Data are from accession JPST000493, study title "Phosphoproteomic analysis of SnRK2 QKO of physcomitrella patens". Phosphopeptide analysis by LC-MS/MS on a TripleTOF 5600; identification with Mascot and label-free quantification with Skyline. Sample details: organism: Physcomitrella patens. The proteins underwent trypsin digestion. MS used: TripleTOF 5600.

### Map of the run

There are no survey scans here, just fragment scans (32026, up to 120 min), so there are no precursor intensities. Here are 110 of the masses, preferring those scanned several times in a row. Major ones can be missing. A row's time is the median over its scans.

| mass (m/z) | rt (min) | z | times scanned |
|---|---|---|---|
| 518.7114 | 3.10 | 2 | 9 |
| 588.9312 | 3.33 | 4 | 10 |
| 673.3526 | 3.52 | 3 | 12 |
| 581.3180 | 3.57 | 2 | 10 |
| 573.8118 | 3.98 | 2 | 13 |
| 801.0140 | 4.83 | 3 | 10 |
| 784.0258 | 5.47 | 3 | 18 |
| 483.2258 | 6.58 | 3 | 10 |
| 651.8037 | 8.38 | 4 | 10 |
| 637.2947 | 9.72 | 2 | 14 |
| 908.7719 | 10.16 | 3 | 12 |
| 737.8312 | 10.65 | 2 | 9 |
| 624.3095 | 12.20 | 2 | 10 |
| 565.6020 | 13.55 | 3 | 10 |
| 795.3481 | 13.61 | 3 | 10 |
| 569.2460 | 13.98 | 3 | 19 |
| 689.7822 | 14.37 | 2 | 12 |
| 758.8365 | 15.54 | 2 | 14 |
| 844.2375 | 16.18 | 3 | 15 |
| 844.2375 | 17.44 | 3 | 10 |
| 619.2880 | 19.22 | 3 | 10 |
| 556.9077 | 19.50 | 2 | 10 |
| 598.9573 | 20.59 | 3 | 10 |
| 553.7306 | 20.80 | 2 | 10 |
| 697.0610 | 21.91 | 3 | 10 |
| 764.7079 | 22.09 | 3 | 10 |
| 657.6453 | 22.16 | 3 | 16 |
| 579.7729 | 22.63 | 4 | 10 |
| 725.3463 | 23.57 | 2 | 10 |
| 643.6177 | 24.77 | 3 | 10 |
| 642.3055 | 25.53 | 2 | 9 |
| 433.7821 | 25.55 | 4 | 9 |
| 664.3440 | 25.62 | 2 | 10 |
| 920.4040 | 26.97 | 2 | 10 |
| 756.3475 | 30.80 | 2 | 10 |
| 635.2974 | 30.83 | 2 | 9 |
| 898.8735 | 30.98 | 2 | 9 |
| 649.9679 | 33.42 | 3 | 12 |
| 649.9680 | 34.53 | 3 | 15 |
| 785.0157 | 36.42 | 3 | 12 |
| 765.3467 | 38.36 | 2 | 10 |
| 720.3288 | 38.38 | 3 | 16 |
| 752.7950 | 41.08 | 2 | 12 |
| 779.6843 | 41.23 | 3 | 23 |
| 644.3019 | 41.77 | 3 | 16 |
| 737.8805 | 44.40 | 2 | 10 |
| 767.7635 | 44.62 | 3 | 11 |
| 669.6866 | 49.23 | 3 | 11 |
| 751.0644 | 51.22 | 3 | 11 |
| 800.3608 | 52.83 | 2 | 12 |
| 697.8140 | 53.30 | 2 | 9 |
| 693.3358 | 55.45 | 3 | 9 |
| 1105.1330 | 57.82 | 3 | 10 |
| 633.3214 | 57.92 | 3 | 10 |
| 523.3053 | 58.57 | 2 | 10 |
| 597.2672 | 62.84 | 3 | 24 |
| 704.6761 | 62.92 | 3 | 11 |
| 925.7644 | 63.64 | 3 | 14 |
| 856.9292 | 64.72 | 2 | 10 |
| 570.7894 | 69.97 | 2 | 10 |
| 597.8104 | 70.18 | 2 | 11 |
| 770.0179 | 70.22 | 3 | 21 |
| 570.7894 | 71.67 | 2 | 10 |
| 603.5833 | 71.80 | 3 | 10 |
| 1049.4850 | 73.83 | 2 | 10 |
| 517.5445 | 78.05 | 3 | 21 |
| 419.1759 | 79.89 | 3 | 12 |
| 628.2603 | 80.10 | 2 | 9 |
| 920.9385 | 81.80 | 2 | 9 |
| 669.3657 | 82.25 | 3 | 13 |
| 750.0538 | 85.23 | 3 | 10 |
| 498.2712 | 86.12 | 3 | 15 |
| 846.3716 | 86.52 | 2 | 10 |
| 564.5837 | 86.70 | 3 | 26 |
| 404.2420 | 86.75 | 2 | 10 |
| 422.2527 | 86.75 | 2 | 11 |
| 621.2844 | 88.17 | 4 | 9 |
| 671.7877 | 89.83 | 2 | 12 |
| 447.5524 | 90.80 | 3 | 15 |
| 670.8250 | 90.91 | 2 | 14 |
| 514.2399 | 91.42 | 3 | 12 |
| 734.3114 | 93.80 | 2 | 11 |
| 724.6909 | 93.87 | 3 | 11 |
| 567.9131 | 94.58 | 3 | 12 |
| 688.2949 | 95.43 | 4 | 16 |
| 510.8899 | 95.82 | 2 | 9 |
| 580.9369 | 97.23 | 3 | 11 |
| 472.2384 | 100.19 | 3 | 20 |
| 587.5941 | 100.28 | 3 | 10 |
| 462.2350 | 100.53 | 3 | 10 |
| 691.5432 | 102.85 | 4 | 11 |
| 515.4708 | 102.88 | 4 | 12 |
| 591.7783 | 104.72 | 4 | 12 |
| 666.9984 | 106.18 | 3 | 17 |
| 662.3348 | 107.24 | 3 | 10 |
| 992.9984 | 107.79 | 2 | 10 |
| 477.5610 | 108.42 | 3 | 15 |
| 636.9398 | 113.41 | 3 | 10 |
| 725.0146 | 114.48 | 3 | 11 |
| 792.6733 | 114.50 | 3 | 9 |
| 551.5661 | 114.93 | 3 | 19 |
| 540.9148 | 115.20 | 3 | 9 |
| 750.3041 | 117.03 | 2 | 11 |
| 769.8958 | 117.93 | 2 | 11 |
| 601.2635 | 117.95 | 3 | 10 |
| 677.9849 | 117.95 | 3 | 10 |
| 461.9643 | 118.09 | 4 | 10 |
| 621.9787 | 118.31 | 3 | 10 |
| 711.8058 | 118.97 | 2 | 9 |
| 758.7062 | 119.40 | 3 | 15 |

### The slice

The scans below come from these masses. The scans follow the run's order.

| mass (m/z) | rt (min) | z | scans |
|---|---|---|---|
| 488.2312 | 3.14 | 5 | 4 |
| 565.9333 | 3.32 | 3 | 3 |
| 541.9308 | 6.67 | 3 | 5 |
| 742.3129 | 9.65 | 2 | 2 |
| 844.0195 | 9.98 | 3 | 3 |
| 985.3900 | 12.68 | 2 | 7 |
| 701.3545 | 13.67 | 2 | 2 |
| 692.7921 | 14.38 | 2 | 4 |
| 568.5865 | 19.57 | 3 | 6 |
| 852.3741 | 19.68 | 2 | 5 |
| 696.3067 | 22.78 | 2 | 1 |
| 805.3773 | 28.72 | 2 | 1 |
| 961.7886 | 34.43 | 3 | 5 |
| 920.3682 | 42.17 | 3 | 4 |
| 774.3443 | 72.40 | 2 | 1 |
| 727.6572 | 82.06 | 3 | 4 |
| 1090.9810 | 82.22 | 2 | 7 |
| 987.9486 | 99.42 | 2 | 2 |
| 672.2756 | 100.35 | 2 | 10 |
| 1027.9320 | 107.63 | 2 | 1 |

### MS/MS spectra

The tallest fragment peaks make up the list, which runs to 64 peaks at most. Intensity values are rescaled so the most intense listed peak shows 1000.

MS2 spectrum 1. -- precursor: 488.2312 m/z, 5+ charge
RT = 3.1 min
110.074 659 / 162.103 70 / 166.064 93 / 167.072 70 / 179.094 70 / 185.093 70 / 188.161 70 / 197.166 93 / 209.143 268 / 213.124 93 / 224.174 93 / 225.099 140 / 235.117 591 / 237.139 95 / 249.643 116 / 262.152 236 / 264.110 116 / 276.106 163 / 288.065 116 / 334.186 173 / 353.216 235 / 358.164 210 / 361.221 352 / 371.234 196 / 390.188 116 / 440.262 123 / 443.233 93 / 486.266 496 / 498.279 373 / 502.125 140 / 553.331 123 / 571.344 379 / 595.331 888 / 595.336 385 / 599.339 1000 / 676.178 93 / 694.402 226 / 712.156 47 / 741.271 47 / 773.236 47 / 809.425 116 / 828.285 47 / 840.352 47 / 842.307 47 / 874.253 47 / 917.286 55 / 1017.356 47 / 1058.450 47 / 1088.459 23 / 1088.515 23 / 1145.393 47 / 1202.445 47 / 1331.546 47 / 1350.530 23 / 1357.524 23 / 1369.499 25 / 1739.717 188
Peptide matches:
1. KLEDIVPSSHNC(+305.07)DVPHVSR (prob. 0.85)
Peak assignments: y2 (262.15) | y3 (361.22) | y4 (498.28) | y4^2+ (249.64) | y5 (595.33) | y6 (694.40) | y7 (809.43) | y9 (1331.55) | y13 (1739.72) | b3 (371.23) | b5 (599.34) | b2-H2O (224.17) | b3-H2O (353.22) | b4-NH3^2+ (235.12) | a5 (571.34) | internal-PS (185.09) | internal-SH (225.10) | internal-VPH (334.19) | internal-LED (358.16) | imm H (110.07)

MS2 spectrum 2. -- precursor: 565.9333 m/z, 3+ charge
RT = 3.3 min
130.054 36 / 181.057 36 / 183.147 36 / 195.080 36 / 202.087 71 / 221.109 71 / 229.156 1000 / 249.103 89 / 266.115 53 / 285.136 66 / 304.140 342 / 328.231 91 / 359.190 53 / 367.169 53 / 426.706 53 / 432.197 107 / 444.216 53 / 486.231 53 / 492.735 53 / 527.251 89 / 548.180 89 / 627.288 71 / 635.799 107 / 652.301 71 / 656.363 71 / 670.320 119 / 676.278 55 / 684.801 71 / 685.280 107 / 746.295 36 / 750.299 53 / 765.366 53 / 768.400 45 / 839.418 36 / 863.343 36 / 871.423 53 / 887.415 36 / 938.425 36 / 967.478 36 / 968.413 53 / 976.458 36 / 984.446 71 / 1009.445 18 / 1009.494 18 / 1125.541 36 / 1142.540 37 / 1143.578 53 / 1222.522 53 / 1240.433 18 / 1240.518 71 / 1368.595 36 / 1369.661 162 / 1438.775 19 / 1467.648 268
Peptide matches:
1. S(+79.97)PHQHTLSNSAQVPL (prob. 0.98)
Peak assignments: y2 (229.16) | y3 (328.23) | b8 (968.41) | b11 (1240.52) | b12 (1368.60) | b12^2+ (684.80) | b13 (1467.65) | b3-H3PO4 (304.14) | b4-H3PO4 (432.20) | b5-H3PO4^2+ (285.14) | b6-H3PO4 (670.32) | b7-H2O (863.34) | b9-H3PO4 (984.45) | b9-H3PO4^2+ (492.74) | b11-H3PO4 (1142.54) | b11-H2O (1222.52) | b12-H3PO4^2+ (635.80) | b12-NH3^2+ (676.28) | b13-H3PO4 (1369.66)

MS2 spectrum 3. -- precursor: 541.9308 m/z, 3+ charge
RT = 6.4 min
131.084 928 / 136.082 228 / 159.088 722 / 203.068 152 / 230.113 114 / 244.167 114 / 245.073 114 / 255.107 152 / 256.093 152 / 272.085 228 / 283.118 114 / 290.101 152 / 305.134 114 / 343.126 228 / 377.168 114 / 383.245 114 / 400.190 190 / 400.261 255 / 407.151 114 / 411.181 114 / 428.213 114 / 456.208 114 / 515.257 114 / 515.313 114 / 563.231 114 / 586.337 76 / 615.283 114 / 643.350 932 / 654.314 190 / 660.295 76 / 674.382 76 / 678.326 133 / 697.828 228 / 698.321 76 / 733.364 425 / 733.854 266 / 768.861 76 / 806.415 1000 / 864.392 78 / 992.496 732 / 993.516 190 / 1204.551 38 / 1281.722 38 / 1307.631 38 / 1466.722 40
Peptide matches:
1. SAASDSIWYGADRPK (prob. 0.99)
Peak assignments: y2 (244.17) | y3 (400.26) | y5 (586.34) | y6 (643.35) | y7 (806.42) | y8 (992.50) | y11 (1307.63) | y11^2+ (654.31) | y12^2+ (697.83) | y13^2+ (733.36) | y14^2+ (768.86) | b3 (230.11) | y3-NH3 (383.25) | a2 (131.08) | internal-SD (203.07) | internal-GADR (400.19)

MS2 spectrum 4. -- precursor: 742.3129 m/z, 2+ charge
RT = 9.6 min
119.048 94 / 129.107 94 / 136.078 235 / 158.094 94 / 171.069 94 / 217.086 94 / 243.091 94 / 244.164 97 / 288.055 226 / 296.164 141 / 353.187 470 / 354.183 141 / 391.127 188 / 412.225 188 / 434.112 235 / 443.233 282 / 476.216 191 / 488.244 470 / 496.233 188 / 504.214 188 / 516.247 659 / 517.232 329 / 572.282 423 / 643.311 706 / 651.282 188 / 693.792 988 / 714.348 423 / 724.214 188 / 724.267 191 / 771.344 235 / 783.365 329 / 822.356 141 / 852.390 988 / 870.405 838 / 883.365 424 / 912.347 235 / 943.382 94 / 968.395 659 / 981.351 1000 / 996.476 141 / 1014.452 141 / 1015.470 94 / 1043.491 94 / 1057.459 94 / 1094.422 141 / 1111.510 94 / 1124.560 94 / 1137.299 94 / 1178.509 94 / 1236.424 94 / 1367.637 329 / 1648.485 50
Peptide matches:
1. (-17.03)-QALGYSS(+79.97)AAENGPR (prob. 0.90)
2. (-17.03)-QALGYS(+79.97)SAAENGPR (prob. 0.05)
Too few site-determining ions to place the modification firmly.
Peak assignments (first sequence): y4 (443.23) | y5 (572.28) | y6 (643.31) | y7 (714.35) | y9 (968.40) | y12^2+ (651.28) | b3 (296.16) | b4 (353.19) | b5 (516.25) | b9 (912.35) | y1-NH3 (158.09) | y8-H3PO4 (783.37) | y9-H3PO4 (870.41) | y10-H3PO4^2+ (517.23) | b11-H3PO4 (1057.46) | imm Y (136.08)

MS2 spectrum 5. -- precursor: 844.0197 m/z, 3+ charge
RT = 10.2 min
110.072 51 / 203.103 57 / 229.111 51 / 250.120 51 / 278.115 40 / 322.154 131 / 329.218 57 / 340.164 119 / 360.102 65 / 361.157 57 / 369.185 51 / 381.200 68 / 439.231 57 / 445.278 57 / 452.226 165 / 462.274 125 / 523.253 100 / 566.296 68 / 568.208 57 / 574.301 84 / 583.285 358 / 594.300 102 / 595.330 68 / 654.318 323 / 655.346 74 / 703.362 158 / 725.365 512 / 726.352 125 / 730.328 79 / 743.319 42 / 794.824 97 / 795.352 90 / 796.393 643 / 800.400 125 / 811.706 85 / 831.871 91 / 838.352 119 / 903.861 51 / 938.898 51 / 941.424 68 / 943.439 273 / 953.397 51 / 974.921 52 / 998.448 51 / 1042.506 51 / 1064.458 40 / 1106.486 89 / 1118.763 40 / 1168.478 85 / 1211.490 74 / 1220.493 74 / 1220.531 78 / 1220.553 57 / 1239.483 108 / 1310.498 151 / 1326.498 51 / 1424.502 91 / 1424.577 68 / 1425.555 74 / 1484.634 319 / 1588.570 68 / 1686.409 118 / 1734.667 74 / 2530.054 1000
Peptide matches:
1. SKLDSES(+79.97)PDEAANYM(+15.99)AAAGSVHPS (prob. 0.70)
2. SKLDS(+79.97)ESPDEAANYM(+15.99)AAAGSVHPS (prob. 0.20)
Too few site-determining ions to place the modification firmly.
Peak assignments (first sequence): y2 (203.10) | y3 (340.16) | y4 (439.23) | y6 (583.29) | y7 (654.32) | y8 (725.37) | y9 (796.39) | y10 (943.44) | y11 (1106.49) | y12 (1220.53) | b3 (329.22) | b11 (1239.48) | b12 (1310.50) | b13 (1424.58) | b15 (1734.67) | y3-H2O (322.15) | y16-H2O^2+ (794.82) | b9-H3PO4 (941.42) | a11 (1211.49) | prec-NH3^3+ (838.35) | prec (2530.05) | internal-NY-CO (250.12) | internal-NY (278.12) | internal-M(+15.99)AAA (361.16) | imm H (110.07)

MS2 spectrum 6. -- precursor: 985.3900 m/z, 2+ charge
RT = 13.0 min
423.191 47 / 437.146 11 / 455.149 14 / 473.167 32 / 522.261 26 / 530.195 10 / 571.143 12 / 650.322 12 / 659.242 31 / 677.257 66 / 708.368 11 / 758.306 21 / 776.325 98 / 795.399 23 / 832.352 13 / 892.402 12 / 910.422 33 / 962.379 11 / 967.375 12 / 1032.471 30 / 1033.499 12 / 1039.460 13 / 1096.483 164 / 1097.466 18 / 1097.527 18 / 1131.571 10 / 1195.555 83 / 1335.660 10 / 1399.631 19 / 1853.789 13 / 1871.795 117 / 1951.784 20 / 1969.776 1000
Peptide matches:
1. GSGS(+79.97)SDGFVGEDSSVVM(+15.99)EK (prob. 0.40)
2. GS(+79.97)GSSDGFVGEDSSVVM(+15.99)EK (prob. 0.30)
3. GSGSS(+79.97)DGFVGEDSSVVM(+15.99)EK (prob. 0.25)
Too few site-determining ions to place the modification firmly.
Peak assignments (first sequence): y3 (423.19) | y4 (522.26) | y6 (708.37) | y7 (795.40) | y8 (910.42) | y9 (1039.46) | y10 (1096.48) | y11 (1195.56) | y13 (1399.63) | b6 (571.14) | y8-H2O (892.40) | b6-H3PO4 (473.17) | b8-H3PO4 (677.26) | b9-H3PO4 (776.33) | b11-H3PO4 (962.38) | prec (1969.78)

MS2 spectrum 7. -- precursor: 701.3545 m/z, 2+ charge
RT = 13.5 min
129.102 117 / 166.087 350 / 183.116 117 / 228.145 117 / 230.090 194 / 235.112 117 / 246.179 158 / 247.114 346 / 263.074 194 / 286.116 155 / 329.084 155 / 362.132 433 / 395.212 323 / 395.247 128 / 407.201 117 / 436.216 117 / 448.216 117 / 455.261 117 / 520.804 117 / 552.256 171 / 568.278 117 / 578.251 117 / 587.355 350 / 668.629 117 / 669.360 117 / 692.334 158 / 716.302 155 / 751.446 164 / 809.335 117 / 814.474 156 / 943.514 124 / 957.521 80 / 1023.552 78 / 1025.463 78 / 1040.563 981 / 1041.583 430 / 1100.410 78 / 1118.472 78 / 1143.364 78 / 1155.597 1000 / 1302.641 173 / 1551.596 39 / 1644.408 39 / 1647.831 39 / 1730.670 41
Peptide matches:
1. VM(+15.99)DPENLNLNVK (prob. 0.99)
Peak assignments: y2 (246.18) | y5 (587.36) | y7 (814.47) | y8 (943.51) | y9 (1040.56) | y10 (1155.60) | y11 (1302.64) | b2 (247.11) | b3 (362.13) | y1-H2O (129.10) | y9-NH3 (1023.55) | b9-NH3 (1025.46) | internal-NLNL (455.26)

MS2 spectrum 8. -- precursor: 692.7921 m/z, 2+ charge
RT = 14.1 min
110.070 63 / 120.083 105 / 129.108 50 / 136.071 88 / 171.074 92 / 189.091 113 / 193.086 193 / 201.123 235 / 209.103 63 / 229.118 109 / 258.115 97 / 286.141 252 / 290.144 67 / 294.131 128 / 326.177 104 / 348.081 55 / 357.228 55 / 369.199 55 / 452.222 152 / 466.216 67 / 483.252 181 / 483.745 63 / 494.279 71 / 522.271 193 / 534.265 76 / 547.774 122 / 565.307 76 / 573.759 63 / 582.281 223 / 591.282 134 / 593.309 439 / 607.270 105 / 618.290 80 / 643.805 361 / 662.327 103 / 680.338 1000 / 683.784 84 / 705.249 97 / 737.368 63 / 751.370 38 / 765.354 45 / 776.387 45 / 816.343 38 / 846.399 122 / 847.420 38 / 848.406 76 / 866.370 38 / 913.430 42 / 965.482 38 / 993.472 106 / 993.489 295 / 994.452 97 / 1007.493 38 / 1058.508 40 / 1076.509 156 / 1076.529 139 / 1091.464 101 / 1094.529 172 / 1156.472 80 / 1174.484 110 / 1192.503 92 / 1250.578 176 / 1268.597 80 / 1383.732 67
Peptide matches:
1. DLGVHASPS(+79.97)FTSS (prob. 0.98)
Peak assignments: y3 (294.13) | y6 (705.25) | y11 (1156.47) | b2 (229.12) | b3 (286.14) | b5 (522.27) | b6 (593.31) | b7 (680.34) | b10 (1091.46) | b11 (1192.50) | y6-H3PO4 (607.27) | y8-H3PO4 (765.35) | y11-H3PO4 (1058.51) | b7-H2O (662.33) | b9-H3PO4 (846.40) | b10-H3PO4 (993.47) | b11-H3PO4 (1094.53) | b11-H2O (1174.48) | b11-H3PO4^2+ (547.77) | b12-H3PO4^2+ (591.28) | a2 (201.12) | prec-H3PO4^2+ (643.81) | prec-H2O^2+ (683.78) | internal-HA (209.10) | imm H (110.07) | imm F (120.08)

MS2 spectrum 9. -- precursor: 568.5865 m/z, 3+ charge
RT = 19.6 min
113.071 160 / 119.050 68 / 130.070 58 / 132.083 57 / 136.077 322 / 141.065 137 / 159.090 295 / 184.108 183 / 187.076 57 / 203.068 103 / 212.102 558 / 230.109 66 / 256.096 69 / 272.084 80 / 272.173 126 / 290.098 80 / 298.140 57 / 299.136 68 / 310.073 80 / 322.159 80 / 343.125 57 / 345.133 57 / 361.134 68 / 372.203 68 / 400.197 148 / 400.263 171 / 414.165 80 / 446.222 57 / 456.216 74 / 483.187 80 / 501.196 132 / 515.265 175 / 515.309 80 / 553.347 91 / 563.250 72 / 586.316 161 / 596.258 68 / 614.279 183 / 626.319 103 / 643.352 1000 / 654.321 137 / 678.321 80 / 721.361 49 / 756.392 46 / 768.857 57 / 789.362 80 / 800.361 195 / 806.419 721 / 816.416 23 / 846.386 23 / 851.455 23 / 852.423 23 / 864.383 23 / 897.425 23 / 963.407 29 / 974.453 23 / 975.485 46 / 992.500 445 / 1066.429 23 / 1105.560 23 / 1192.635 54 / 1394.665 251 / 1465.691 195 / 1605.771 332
Against scan 3, this peptide measures about 79.97 Da heavier. The peaks in common include scan 3's y3, y6, y7, y8 and y11^2+.
Peptide matches:
1. S(+79.97)AASDSIWYGADRPK (prob. 0.99)
Peak assignments: y3 (400.26) | y6 (643.35) | y7 (806.42) | y8 (992.50) | y9 (1105.56) | y10 (1192.64) | y11^2+ (654.32) | y12 (1394.67) | y13 (1465.69) | y6-NH3 (626.32) | y8-NH3 (975.49) | b2-H3PO4 (141.07) | b3-H3PO4 (212.10) | b4-H3PO4 (299.14) | b5-H3PO4 (414.17) | b6-H3PO4 (501.20) | b7-H3PO4 (614.28) | b8-H3PO4 (800.36) | b9-H3PO4 (963.41) | internal-SDS (290.10) | internal-ASDS (361.13) | imm Y (136.08) | imm W (159.09)

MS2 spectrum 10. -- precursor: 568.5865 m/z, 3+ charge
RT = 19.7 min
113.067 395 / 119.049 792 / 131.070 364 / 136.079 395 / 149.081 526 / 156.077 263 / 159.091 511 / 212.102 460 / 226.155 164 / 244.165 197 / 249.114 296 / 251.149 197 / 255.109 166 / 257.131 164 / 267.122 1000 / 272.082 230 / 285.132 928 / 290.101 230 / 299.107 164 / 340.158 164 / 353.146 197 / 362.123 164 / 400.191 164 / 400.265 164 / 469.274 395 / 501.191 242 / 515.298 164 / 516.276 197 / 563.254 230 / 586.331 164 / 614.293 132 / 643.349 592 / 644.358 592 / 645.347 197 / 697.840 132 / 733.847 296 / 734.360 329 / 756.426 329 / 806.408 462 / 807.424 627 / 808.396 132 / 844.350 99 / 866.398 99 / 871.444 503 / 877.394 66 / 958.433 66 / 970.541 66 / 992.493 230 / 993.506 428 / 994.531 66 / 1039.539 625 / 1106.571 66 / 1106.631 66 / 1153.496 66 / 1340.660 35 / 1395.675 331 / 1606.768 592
The same precursor as scan 9 and at about the same time. The peaks in common include scan 9's y3, y6, y7 and y8.
Peptide matches:
1. S(+79.97)AASDSIWYGADRPK (prob. 0.98)
Peak assignments: y2 (244.17) | y3 (400.27) | y4 (515.30) | y5 (586.33) | y6 (643.35) | y7 (806.41) | y8 (992.49) | y12^2+ (697.84) | y2-H2O (226.16) | b3-H3PO4 (212.10) | b6-H3PO4 (501.19) | imm W (159.09)

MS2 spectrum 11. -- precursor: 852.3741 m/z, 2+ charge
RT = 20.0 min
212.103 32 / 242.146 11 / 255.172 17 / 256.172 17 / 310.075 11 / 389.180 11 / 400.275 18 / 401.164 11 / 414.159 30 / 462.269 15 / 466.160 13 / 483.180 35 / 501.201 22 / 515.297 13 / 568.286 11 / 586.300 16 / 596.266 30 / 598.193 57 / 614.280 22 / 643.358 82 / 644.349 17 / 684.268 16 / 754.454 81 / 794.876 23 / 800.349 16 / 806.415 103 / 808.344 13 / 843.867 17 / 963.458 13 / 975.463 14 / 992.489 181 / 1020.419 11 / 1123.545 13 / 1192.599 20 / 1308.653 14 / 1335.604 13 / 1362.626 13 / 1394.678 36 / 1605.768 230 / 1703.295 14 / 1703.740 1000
The same neutral mass as scan 9, at another charge and at about the same time. Recurring here: scan 9's y6, y7, y8 and y12.
Peptide matches:
1. S(+79.97)AASDSIWYGADRPK (prob. 0.99)
Peak assignments: y4 (515.30) | y6 (643.36) | y7 (806.42) | y8 (992.49) | y10 (1192.60) | y12 (1394.68) | b3 (310.08) | y8-NH3 (975.46) | b3-H3PO4 (212.10) | b5-H3PO4 (414.16) | b6-H3PO4 (501.20) | b7-H3PO4 (614.28) | b8-H3PO4 (800.35) | b13-H3PO4 (1362.63) | prec-NH3^2+ (843.87) | prec (1703.74)

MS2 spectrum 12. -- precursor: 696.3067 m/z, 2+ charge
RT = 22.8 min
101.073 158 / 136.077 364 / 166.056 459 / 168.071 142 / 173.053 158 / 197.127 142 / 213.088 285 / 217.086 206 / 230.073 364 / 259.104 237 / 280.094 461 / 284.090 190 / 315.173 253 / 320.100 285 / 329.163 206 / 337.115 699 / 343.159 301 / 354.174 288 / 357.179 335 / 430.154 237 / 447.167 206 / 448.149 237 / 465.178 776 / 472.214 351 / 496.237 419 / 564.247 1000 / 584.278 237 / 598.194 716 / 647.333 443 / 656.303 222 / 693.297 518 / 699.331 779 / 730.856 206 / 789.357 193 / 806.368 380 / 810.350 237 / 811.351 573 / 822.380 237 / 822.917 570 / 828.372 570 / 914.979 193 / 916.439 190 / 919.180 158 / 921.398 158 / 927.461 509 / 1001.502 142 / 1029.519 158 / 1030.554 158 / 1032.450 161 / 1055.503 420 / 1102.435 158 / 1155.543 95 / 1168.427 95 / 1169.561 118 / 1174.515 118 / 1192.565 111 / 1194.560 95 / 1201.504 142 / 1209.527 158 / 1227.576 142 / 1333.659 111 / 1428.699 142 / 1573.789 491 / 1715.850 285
Peptide matches:
1. DGGLENLEVQGNM(+15.99) (prob. 0.99)
Peak assignments: y1 (166.06) | y2 (280.09) | y3 (337.12) | y4 (465.18) | y5 (564.25) | y6 (693.30) | y7 (806.37) | b2 (173.05) | b3 (230.07) | b4 (343.16) | b7 (699.33) | b8 (828.37) | b10 (1055.50) | y4-H2O (447.17) | y4-NH3 (448.15) | y7-NH3 (789.36) | y9-NH3 (1032.45) | b8-H2O (810.35) | b8-NH3 (811.35) | b12-NH3 (1209.53) | internal-LEN (357.18)

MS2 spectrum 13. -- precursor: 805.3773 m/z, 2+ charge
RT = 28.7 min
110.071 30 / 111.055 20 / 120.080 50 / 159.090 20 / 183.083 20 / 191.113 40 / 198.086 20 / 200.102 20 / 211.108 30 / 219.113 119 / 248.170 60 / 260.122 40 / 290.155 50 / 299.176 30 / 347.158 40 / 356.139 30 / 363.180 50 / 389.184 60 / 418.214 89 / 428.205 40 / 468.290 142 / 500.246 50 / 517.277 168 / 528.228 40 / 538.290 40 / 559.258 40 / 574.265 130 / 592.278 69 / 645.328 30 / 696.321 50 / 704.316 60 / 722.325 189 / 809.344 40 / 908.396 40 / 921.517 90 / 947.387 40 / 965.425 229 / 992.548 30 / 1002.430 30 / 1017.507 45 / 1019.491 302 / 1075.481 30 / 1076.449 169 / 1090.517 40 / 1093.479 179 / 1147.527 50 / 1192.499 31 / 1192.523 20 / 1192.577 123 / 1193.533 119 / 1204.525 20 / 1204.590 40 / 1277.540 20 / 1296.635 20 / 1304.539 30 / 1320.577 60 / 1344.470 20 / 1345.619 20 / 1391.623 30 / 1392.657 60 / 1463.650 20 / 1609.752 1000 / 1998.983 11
Peptide matches:
1. AFAQVQGWETEDTK (prob. 0.99)
Peak assignments: y6 (722.33) | y7 (908.40) | y8 (965.43) | y9 (1093.48) | y12 (1391.62) | y12^2+ (696.32) | b2 (219.11) | b3 (290.16) | b4 (418.21) | b5 (517.28) | b6 (645.33) | b13 (1463.65) | y6-H2O (704.32) | y9-H2O (1075.48) | y9-NH3 (1076.45) | b5-NH3 (500.25) | prec (1609.75) | imm F (120.08) | imm W (159.09)

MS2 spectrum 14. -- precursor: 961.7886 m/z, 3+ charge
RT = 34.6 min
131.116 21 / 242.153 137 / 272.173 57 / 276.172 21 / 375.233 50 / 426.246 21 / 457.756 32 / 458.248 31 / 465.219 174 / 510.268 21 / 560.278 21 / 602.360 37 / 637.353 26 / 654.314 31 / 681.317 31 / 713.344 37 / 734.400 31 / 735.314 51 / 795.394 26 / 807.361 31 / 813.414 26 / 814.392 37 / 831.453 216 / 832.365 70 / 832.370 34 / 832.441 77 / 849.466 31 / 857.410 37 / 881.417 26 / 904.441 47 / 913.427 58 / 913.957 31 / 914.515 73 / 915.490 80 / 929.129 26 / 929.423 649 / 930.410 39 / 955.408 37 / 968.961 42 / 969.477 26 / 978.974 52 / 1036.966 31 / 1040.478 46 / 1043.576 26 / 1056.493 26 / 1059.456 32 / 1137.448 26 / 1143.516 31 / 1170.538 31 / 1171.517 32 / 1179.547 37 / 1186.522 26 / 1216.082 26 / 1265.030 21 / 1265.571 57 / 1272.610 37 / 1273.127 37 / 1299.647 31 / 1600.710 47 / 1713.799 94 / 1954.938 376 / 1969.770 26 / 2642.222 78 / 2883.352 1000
Peptide matches:
1. LQLGDEGVSSSVHSQTSLEPPPAQS(+79.97)PR (prob. 0.90)
Peak assignments: y2 (272.17) | y6 (735.31) | y7 (832.37) | y8 (929.42) | y8^2+ (465.22) | y25 (2642.22) | b2 (242.15) | b7 (713.34) | b19 (1954.94) | y6-H3PO4 (637.35) | y7-H3PO4 (734.40) | y8-H3PO4 (831.45) | y22-NH3^2+ (1170.54) | y24-H3PO4^2+ (1216.08) | y25-H3PO4^2+ (1272.61) | b8-NH3 (795.39) | b11-NH3 (1056.49) | b18-H2O^2+ (904.44) | b19-H2O^2+ (968.96) | b19-NH3^2+ (969.48) | prec-H3PO4^3+ (929.13) | prec (2883.35)

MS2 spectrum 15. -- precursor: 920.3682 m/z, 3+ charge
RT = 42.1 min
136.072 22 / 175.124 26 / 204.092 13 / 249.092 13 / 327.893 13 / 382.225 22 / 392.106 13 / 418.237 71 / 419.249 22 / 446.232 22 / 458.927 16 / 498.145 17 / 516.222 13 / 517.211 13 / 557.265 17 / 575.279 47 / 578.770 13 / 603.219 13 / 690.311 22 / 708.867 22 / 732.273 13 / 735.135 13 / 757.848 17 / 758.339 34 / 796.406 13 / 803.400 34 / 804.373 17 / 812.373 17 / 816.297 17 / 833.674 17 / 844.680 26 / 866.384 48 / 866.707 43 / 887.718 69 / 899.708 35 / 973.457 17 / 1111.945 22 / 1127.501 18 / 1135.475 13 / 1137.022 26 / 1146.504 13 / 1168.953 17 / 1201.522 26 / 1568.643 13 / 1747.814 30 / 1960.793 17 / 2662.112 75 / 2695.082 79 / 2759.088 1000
Peptide matches:
1. YPM(+15.99)EDM(+15.99)DESDFIRQS(+79.97)LDEEAAR (prob. 0.90)
Peak assignments: y4 (446.23) | y5 (575.28) | y6 (690.31) | y7 (803.40) | y12^2+ (757.85) | y16 (1960.79) | y18^2+ (1111.95) | y5-H2O (557.27) | y12-H3PO4^2+ (708.87) | y15-H3PO4 (1747.81) | y19-H3PO4^2+ (1127.50) | prec-H3PO4^3+ (887.72) | prec (2759.09)

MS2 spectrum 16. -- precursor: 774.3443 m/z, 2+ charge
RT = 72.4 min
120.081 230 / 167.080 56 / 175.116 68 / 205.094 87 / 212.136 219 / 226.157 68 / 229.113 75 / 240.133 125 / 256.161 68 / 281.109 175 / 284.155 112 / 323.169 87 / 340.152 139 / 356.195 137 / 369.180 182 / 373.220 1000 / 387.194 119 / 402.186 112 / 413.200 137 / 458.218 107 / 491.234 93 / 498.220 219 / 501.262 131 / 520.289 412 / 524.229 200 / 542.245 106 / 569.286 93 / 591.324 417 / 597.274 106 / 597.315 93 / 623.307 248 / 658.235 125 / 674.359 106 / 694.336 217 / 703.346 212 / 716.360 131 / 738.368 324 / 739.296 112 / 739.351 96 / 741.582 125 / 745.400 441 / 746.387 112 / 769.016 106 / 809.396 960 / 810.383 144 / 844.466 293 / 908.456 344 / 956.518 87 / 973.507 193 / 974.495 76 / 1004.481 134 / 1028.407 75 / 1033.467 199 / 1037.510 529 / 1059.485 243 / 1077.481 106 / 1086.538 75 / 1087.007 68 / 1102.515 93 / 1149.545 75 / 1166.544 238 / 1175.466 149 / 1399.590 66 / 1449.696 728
Peptide matches:
1. TS(+79.97)LEEVAM(+15.99)AFPTR (prob. 0.55)
2. T(+79.97)SLEEVAM(+15.99)AFPTR (prob. 0.40)
Too few site-determining ions to place the modification firmly.
Peak assignments (first sequence): y1 (175.12) | y3 (373.22) | y4 (520.29) | y5 (591.32) | y6 (738.37) | y7 (809.40) | y8 (908.46) | y9 (1037.51) | y10 (1166.54) | b6 (739.30) | b9 (1028.41) | b10 (1175.47) | y3-NH3 (356.20) | y6-CH4SO (674.36) | y7-CH4SO (745.40) | y8-CH4SO (844.47) | y9-CH4SO (973.51) | y10-NH3 (1149.55) | b3-H3PO4 (284.16) | b4-H3PO4 (413.20) | b5-H3PO4 (542.25) | b10-H3PO4 (1077.48) | imm F (120.08)

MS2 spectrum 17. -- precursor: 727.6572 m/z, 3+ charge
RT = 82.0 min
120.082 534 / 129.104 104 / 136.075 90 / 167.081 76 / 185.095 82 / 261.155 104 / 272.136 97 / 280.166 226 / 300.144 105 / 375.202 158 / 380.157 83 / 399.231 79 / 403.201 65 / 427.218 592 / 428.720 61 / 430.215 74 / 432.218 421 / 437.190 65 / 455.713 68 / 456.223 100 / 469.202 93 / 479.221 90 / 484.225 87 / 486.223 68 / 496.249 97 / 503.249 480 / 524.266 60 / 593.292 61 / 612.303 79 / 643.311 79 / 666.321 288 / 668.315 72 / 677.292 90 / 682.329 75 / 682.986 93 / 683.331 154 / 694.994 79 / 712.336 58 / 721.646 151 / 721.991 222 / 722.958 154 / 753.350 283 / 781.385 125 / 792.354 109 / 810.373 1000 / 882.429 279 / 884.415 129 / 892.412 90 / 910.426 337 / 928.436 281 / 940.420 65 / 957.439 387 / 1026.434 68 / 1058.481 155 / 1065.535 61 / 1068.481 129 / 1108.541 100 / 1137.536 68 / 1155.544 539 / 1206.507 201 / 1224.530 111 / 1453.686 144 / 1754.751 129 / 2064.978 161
Peptide matches:
1. PSLEPSTS(+79.97)FPTFGSYAGNNK (prob. 0.45)
2. PSLEPS(+79.97)TSFPTFGSYAGNNK (prob. 0.35)
3. PSLEPST(+79.97)SFPTFGSYAGNNK (prob. 0.20)
Too few site-determining ions to place the modification firmly.
Peak assignments (first sequence): y2 (261.16) | y3 (375.20) | y4 (432.22) | y5 (503.25) | y6 (666.32) | y7 (753.35) | y8 (810.37) | y9 (957.44) | y9^2+ (479.22) | y10 (1058.48) | y11 (1155.54) | y16 (1754.75) | b2 (185.10) | b4 (427.22) | b5 (524.27) | b9 (1026.43) | b11 (1224.53) | y5-NH3 (486.22) | y8-H2O (792.35) | y9-NH3 (940.42) | y11-H2O (1137.54) | b2-H2O (167.08) | b3-H2O (280.17) | b6-H2O (593.29) | b8-H3PO4 (781.39) | b9-H3PO4 (928.44) | b11-H2O (1206.51) | prec-H3PO4^3+ (694.99) | prec-H2O^3+ (721.65) | prec-NH3^3+ (721.99) | imm F (120.08) | imm Y (136.08)

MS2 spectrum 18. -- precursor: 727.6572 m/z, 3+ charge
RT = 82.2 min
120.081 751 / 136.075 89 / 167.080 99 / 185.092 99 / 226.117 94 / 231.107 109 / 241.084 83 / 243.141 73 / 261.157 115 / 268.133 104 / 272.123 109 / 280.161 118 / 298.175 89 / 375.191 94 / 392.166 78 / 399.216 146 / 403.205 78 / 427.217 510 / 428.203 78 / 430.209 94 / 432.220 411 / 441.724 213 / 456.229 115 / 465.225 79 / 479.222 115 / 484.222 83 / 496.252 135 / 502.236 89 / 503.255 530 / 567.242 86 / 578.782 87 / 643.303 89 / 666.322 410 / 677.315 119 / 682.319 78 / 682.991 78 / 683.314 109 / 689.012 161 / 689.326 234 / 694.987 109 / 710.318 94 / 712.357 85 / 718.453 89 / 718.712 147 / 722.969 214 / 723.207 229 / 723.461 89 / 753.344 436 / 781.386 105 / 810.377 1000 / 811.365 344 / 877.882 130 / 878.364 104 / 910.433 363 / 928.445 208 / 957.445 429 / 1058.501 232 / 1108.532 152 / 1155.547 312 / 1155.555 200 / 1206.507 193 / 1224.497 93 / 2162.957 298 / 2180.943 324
Peptide matches:
1. PSLEPSTS(+79.97)FPTFGSYAGNNK (prob. 0.85)
2. PSLEPS(+79.97)TSFPTFGSYAGNNK (prob. 0.05)
3. PSLEPST(+79.97)SFPTFGSYAGNNK (prob. 0.05)
Too few site-determining ions to place the modification firmly.
Peak assignments (first sequence): y2 (261.16) | y4 (432.22) | y5 (503.26) | y6 (666.32) | y7 (753.34) | y8 (810.38) | y9 (957.45) | y9^2+ (479.22) | y10 (1058.50) | y11 (1155.55) | y16^2+ (877.88) | b2 (185.09) | b3 (298.18) | b4 (427.22) | b7 (712.36) | b11 (1224.50) | y12-NH3^2+ (643.30) | b2-H2O (167.08) | b3-H2O (280.16) | b8-H3PO4 (781.39) | b9-H3PO4 (928.45) | b11-H2O (1206.51) | prec-H3PO4^3+ (694.99) | prec (2180.94) | imm F (120.08) | imm Y (136.08)

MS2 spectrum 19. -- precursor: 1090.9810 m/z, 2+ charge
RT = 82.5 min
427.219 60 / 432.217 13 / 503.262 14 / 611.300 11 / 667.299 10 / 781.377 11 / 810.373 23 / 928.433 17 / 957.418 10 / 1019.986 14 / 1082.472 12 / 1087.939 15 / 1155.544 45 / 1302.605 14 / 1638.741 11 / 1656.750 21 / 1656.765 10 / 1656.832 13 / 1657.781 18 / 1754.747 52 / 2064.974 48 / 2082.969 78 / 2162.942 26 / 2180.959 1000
The same neutral mass as scan 18, in a different charge state and at about the same time. Shared peaks include scan 18's b4, y4, y5, y8 and y11.
Peptide matches:
1. PSLEPSTS(+79.97)FPTFGSYAGNNK (prob. 0.60)
2. PSLEPST(+79.97)SFPTFGSYAGNNK (prob. 0.20)
Too few site-determining ions to place the modification firmly.
Peak assignments (first sequence): y4 (432.22) | y5 (503.26) | y8 (810.37) | y11 (1155.54) | y12 (1302.61) | y16 (1754.75) | b4 (427.22) | b6 (611.30) | y16-H3PO4 (1656.77) | b8-H3PO4 (781.38) | b9-H3PO4 (928.43) | prec-NH3^2+ (1082.47) | prec (2180.96) | y16-H3PO4 13C (1657.78)

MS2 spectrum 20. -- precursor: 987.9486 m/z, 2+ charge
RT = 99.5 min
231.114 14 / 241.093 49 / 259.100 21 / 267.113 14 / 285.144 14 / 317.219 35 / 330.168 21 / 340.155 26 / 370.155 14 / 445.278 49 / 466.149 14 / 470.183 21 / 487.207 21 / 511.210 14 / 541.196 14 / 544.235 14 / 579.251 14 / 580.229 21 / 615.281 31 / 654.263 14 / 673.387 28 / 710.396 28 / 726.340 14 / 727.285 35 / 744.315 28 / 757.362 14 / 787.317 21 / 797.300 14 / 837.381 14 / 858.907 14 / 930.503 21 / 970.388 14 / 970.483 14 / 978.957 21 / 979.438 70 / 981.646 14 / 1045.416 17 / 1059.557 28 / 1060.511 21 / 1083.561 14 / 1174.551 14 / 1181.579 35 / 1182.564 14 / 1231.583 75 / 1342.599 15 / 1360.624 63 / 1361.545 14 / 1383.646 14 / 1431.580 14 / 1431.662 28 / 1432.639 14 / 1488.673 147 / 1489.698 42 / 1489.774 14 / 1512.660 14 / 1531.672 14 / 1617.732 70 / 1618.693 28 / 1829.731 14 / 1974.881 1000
Peptide matches:
1. NGSVEGAEGDEQEEVQVAK (prob. 0.99)
Peak assignments: y3 (317.22) | y4 (445.28) | y6 (673.39) | y8 (930.50) | y10 (1174.55) | y11 (1231.58) | y12 (1360.62) | y13 (1431.66) | y14 (1488.67) | y15 (1617.73) | y16^2+ (858.91) | b3 (259.10) | b5 (487.21) | b6 (544.24) | b7 (615.28) | b8 (744.32) | b11 (1045.42) | y12-H2O (1342.60) | b3-H2O (241.09) | b4-H2O (340.16) | b5-NH3 (470.18) | b8-NH3 (727.29) | prec-H2O^2+ (978.96) | prec-NH3^2+ (979.44) | prec (1974.88)

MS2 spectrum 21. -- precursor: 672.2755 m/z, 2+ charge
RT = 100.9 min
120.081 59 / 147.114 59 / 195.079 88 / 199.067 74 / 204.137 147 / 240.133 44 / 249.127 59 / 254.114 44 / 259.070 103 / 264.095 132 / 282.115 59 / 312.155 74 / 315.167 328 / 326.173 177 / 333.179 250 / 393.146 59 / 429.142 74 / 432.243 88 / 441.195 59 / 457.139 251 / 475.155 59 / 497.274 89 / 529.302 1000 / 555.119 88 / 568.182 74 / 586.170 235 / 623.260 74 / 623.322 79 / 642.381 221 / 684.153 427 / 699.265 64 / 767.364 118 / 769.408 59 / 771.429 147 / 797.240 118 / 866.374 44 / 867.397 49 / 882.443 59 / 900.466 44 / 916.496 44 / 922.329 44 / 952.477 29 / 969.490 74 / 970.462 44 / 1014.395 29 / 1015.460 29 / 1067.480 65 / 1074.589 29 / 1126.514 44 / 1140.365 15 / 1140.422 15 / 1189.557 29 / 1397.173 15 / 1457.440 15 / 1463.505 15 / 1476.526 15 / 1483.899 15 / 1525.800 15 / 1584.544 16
Peptide matches:
1. EM(+15.99)S(+79.97)EELPVEGK (prob. 0.99)
Peak assignments: y1 (147.11) | y2 (204.14) | y3 (333.18) | y4 (432.24) | y5 (529.30) | y6 (642.38) | y7 (771.43) | y8 (900.47) | y9 (1067.48) | b9 (1140.42) | y3-H2O (315.17) | y8-H2O (882.44) | y9-H3PO4 (969.49) | b2-H2O (259.07) | b4-H3PO4 (475.16) | b4-H2O (555.12) | b5-H2O (684.15) | b6-H2O (797.24) | internal-PVE (326.17)

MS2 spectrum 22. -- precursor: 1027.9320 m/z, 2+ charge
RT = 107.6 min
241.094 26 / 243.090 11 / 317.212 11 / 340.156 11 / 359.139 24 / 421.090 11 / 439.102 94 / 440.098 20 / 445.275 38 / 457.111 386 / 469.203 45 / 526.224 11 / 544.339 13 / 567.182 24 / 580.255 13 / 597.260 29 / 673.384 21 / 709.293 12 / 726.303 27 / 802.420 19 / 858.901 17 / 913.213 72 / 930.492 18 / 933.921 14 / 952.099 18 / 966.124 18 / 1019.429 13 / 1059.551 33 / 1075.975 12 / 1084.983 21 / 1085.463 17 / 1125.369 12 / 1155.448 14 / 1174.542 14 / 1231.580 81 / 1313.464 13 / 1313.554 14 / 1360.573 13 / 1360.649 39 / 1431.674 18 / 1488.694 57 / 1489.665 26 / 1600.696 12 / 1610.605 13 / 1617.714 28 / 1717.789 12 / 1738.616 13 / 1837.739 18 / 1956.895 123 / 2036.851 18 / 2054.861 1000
Compared with scan 20, this peptide measures about 79.97 Da heavier. Shared peaks include scan 20's y8, y10, y11, y12, y13, y14, y15 and y16^2+. Shifted by that mass: that scan's b5 to 567.18, b11 to 1125.37.
Peptide matches:
1. NGS(+79.97)VEGAEGDEQEEVQVAK (prob. 0.99)
Peak assignments: y4 (445.28) | y5 (544.34) | y6 (673.38) | y7 (802.42) | y8 (930.49) | y9 (1059.55) | y10 (1174.54) | y11 (1231.58) | y12 (1360.65) | y13 (1431.67) | y14 (1488.69) | y15 (1617.71) | y16^2+ (858.90) | b5 (567.18) | b11 (1125.37) | b15 (1610.61) | b16 (1738.62) | b17 (1837.74) | y15-NH3 (1600.70) | b3-H3PO4 (241.09) | b4-H3PO4 (340.16) | b5-H3PO4 (469.20) | b6-H3PO4 (526.22) | b7-H3PO4 (597.26) | b8-H3PO4 (726.30) | b12-H3PO4 (1155.45) | prec-NH3^2+ (1019.43) | prec (2054.86)

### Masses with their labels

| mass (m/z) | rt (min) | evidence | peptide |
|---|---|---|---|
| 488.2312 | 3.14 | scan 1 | KLEDIVPSSHNC(+305.07)DVPHVSR |
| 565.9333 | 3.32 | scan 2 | S(+79.97)PHQHTLSNSAQVPL |
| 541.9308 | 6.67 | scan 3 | SAASDSIWYGADRPK |
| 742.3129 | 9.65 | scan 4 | (-17.03)-QALGYSS(+79.97)AAENGPR (site uncertain) |
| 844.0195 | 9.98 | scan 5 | SKLDSES(+79.97)PDEAANYM(+15.99)AAAGSVHPS (site uncertain) |
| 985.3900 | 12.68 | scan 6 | GSGS(+79.97)SDGFVGEDSSVVM(+15.99)EK (site uncertain) |
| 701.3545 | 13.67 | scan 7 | VM(+15.99)DPENLNLNVK |
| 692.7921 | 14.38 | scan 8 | DLGVHASPS(+79.97)FTSS |
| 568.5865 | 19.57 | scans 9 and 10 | S(+79.97)AASDSIWYGADRPK |
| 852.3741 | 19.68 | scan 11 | S(+79.97)AASDSIWYGADRPK |
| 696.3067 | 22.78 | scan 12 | DGGLENLEVQGNM(+15.99) |
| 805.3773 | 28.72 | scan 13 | AFAQVQGWETEDTK |
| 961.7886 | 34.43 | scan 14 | LQLGDEGVSSSVHSQTSLEPPPAQS(+79.97)PR |
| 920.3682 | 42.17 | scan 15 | YPM(+15.99)EDM(+15.99)DESDFIRQS(+79.97)LDEEAAR |
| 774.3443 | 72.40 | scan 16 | TS(+79.97)LEEVAM(+15.99)AFPTR (site uncertain) |
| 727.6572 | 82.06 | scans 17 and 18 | PSLEPSTS(+79.97)FPTFGSYAGNNK (site uncertain) |
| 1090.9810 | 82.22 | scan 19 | PSLEPSTS(+79.97)FPTFGSYAGNNK (site uncertain) |
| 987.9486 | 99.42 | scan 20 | NGSVEGAEGDEQEEVQVAK |
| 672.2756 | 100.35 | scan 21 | EM(+15.99)S(+79.97)EELPVEGK |
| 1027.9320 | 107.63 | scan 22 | NGS(+79.97)VEGAEGDEQEEVQVAK |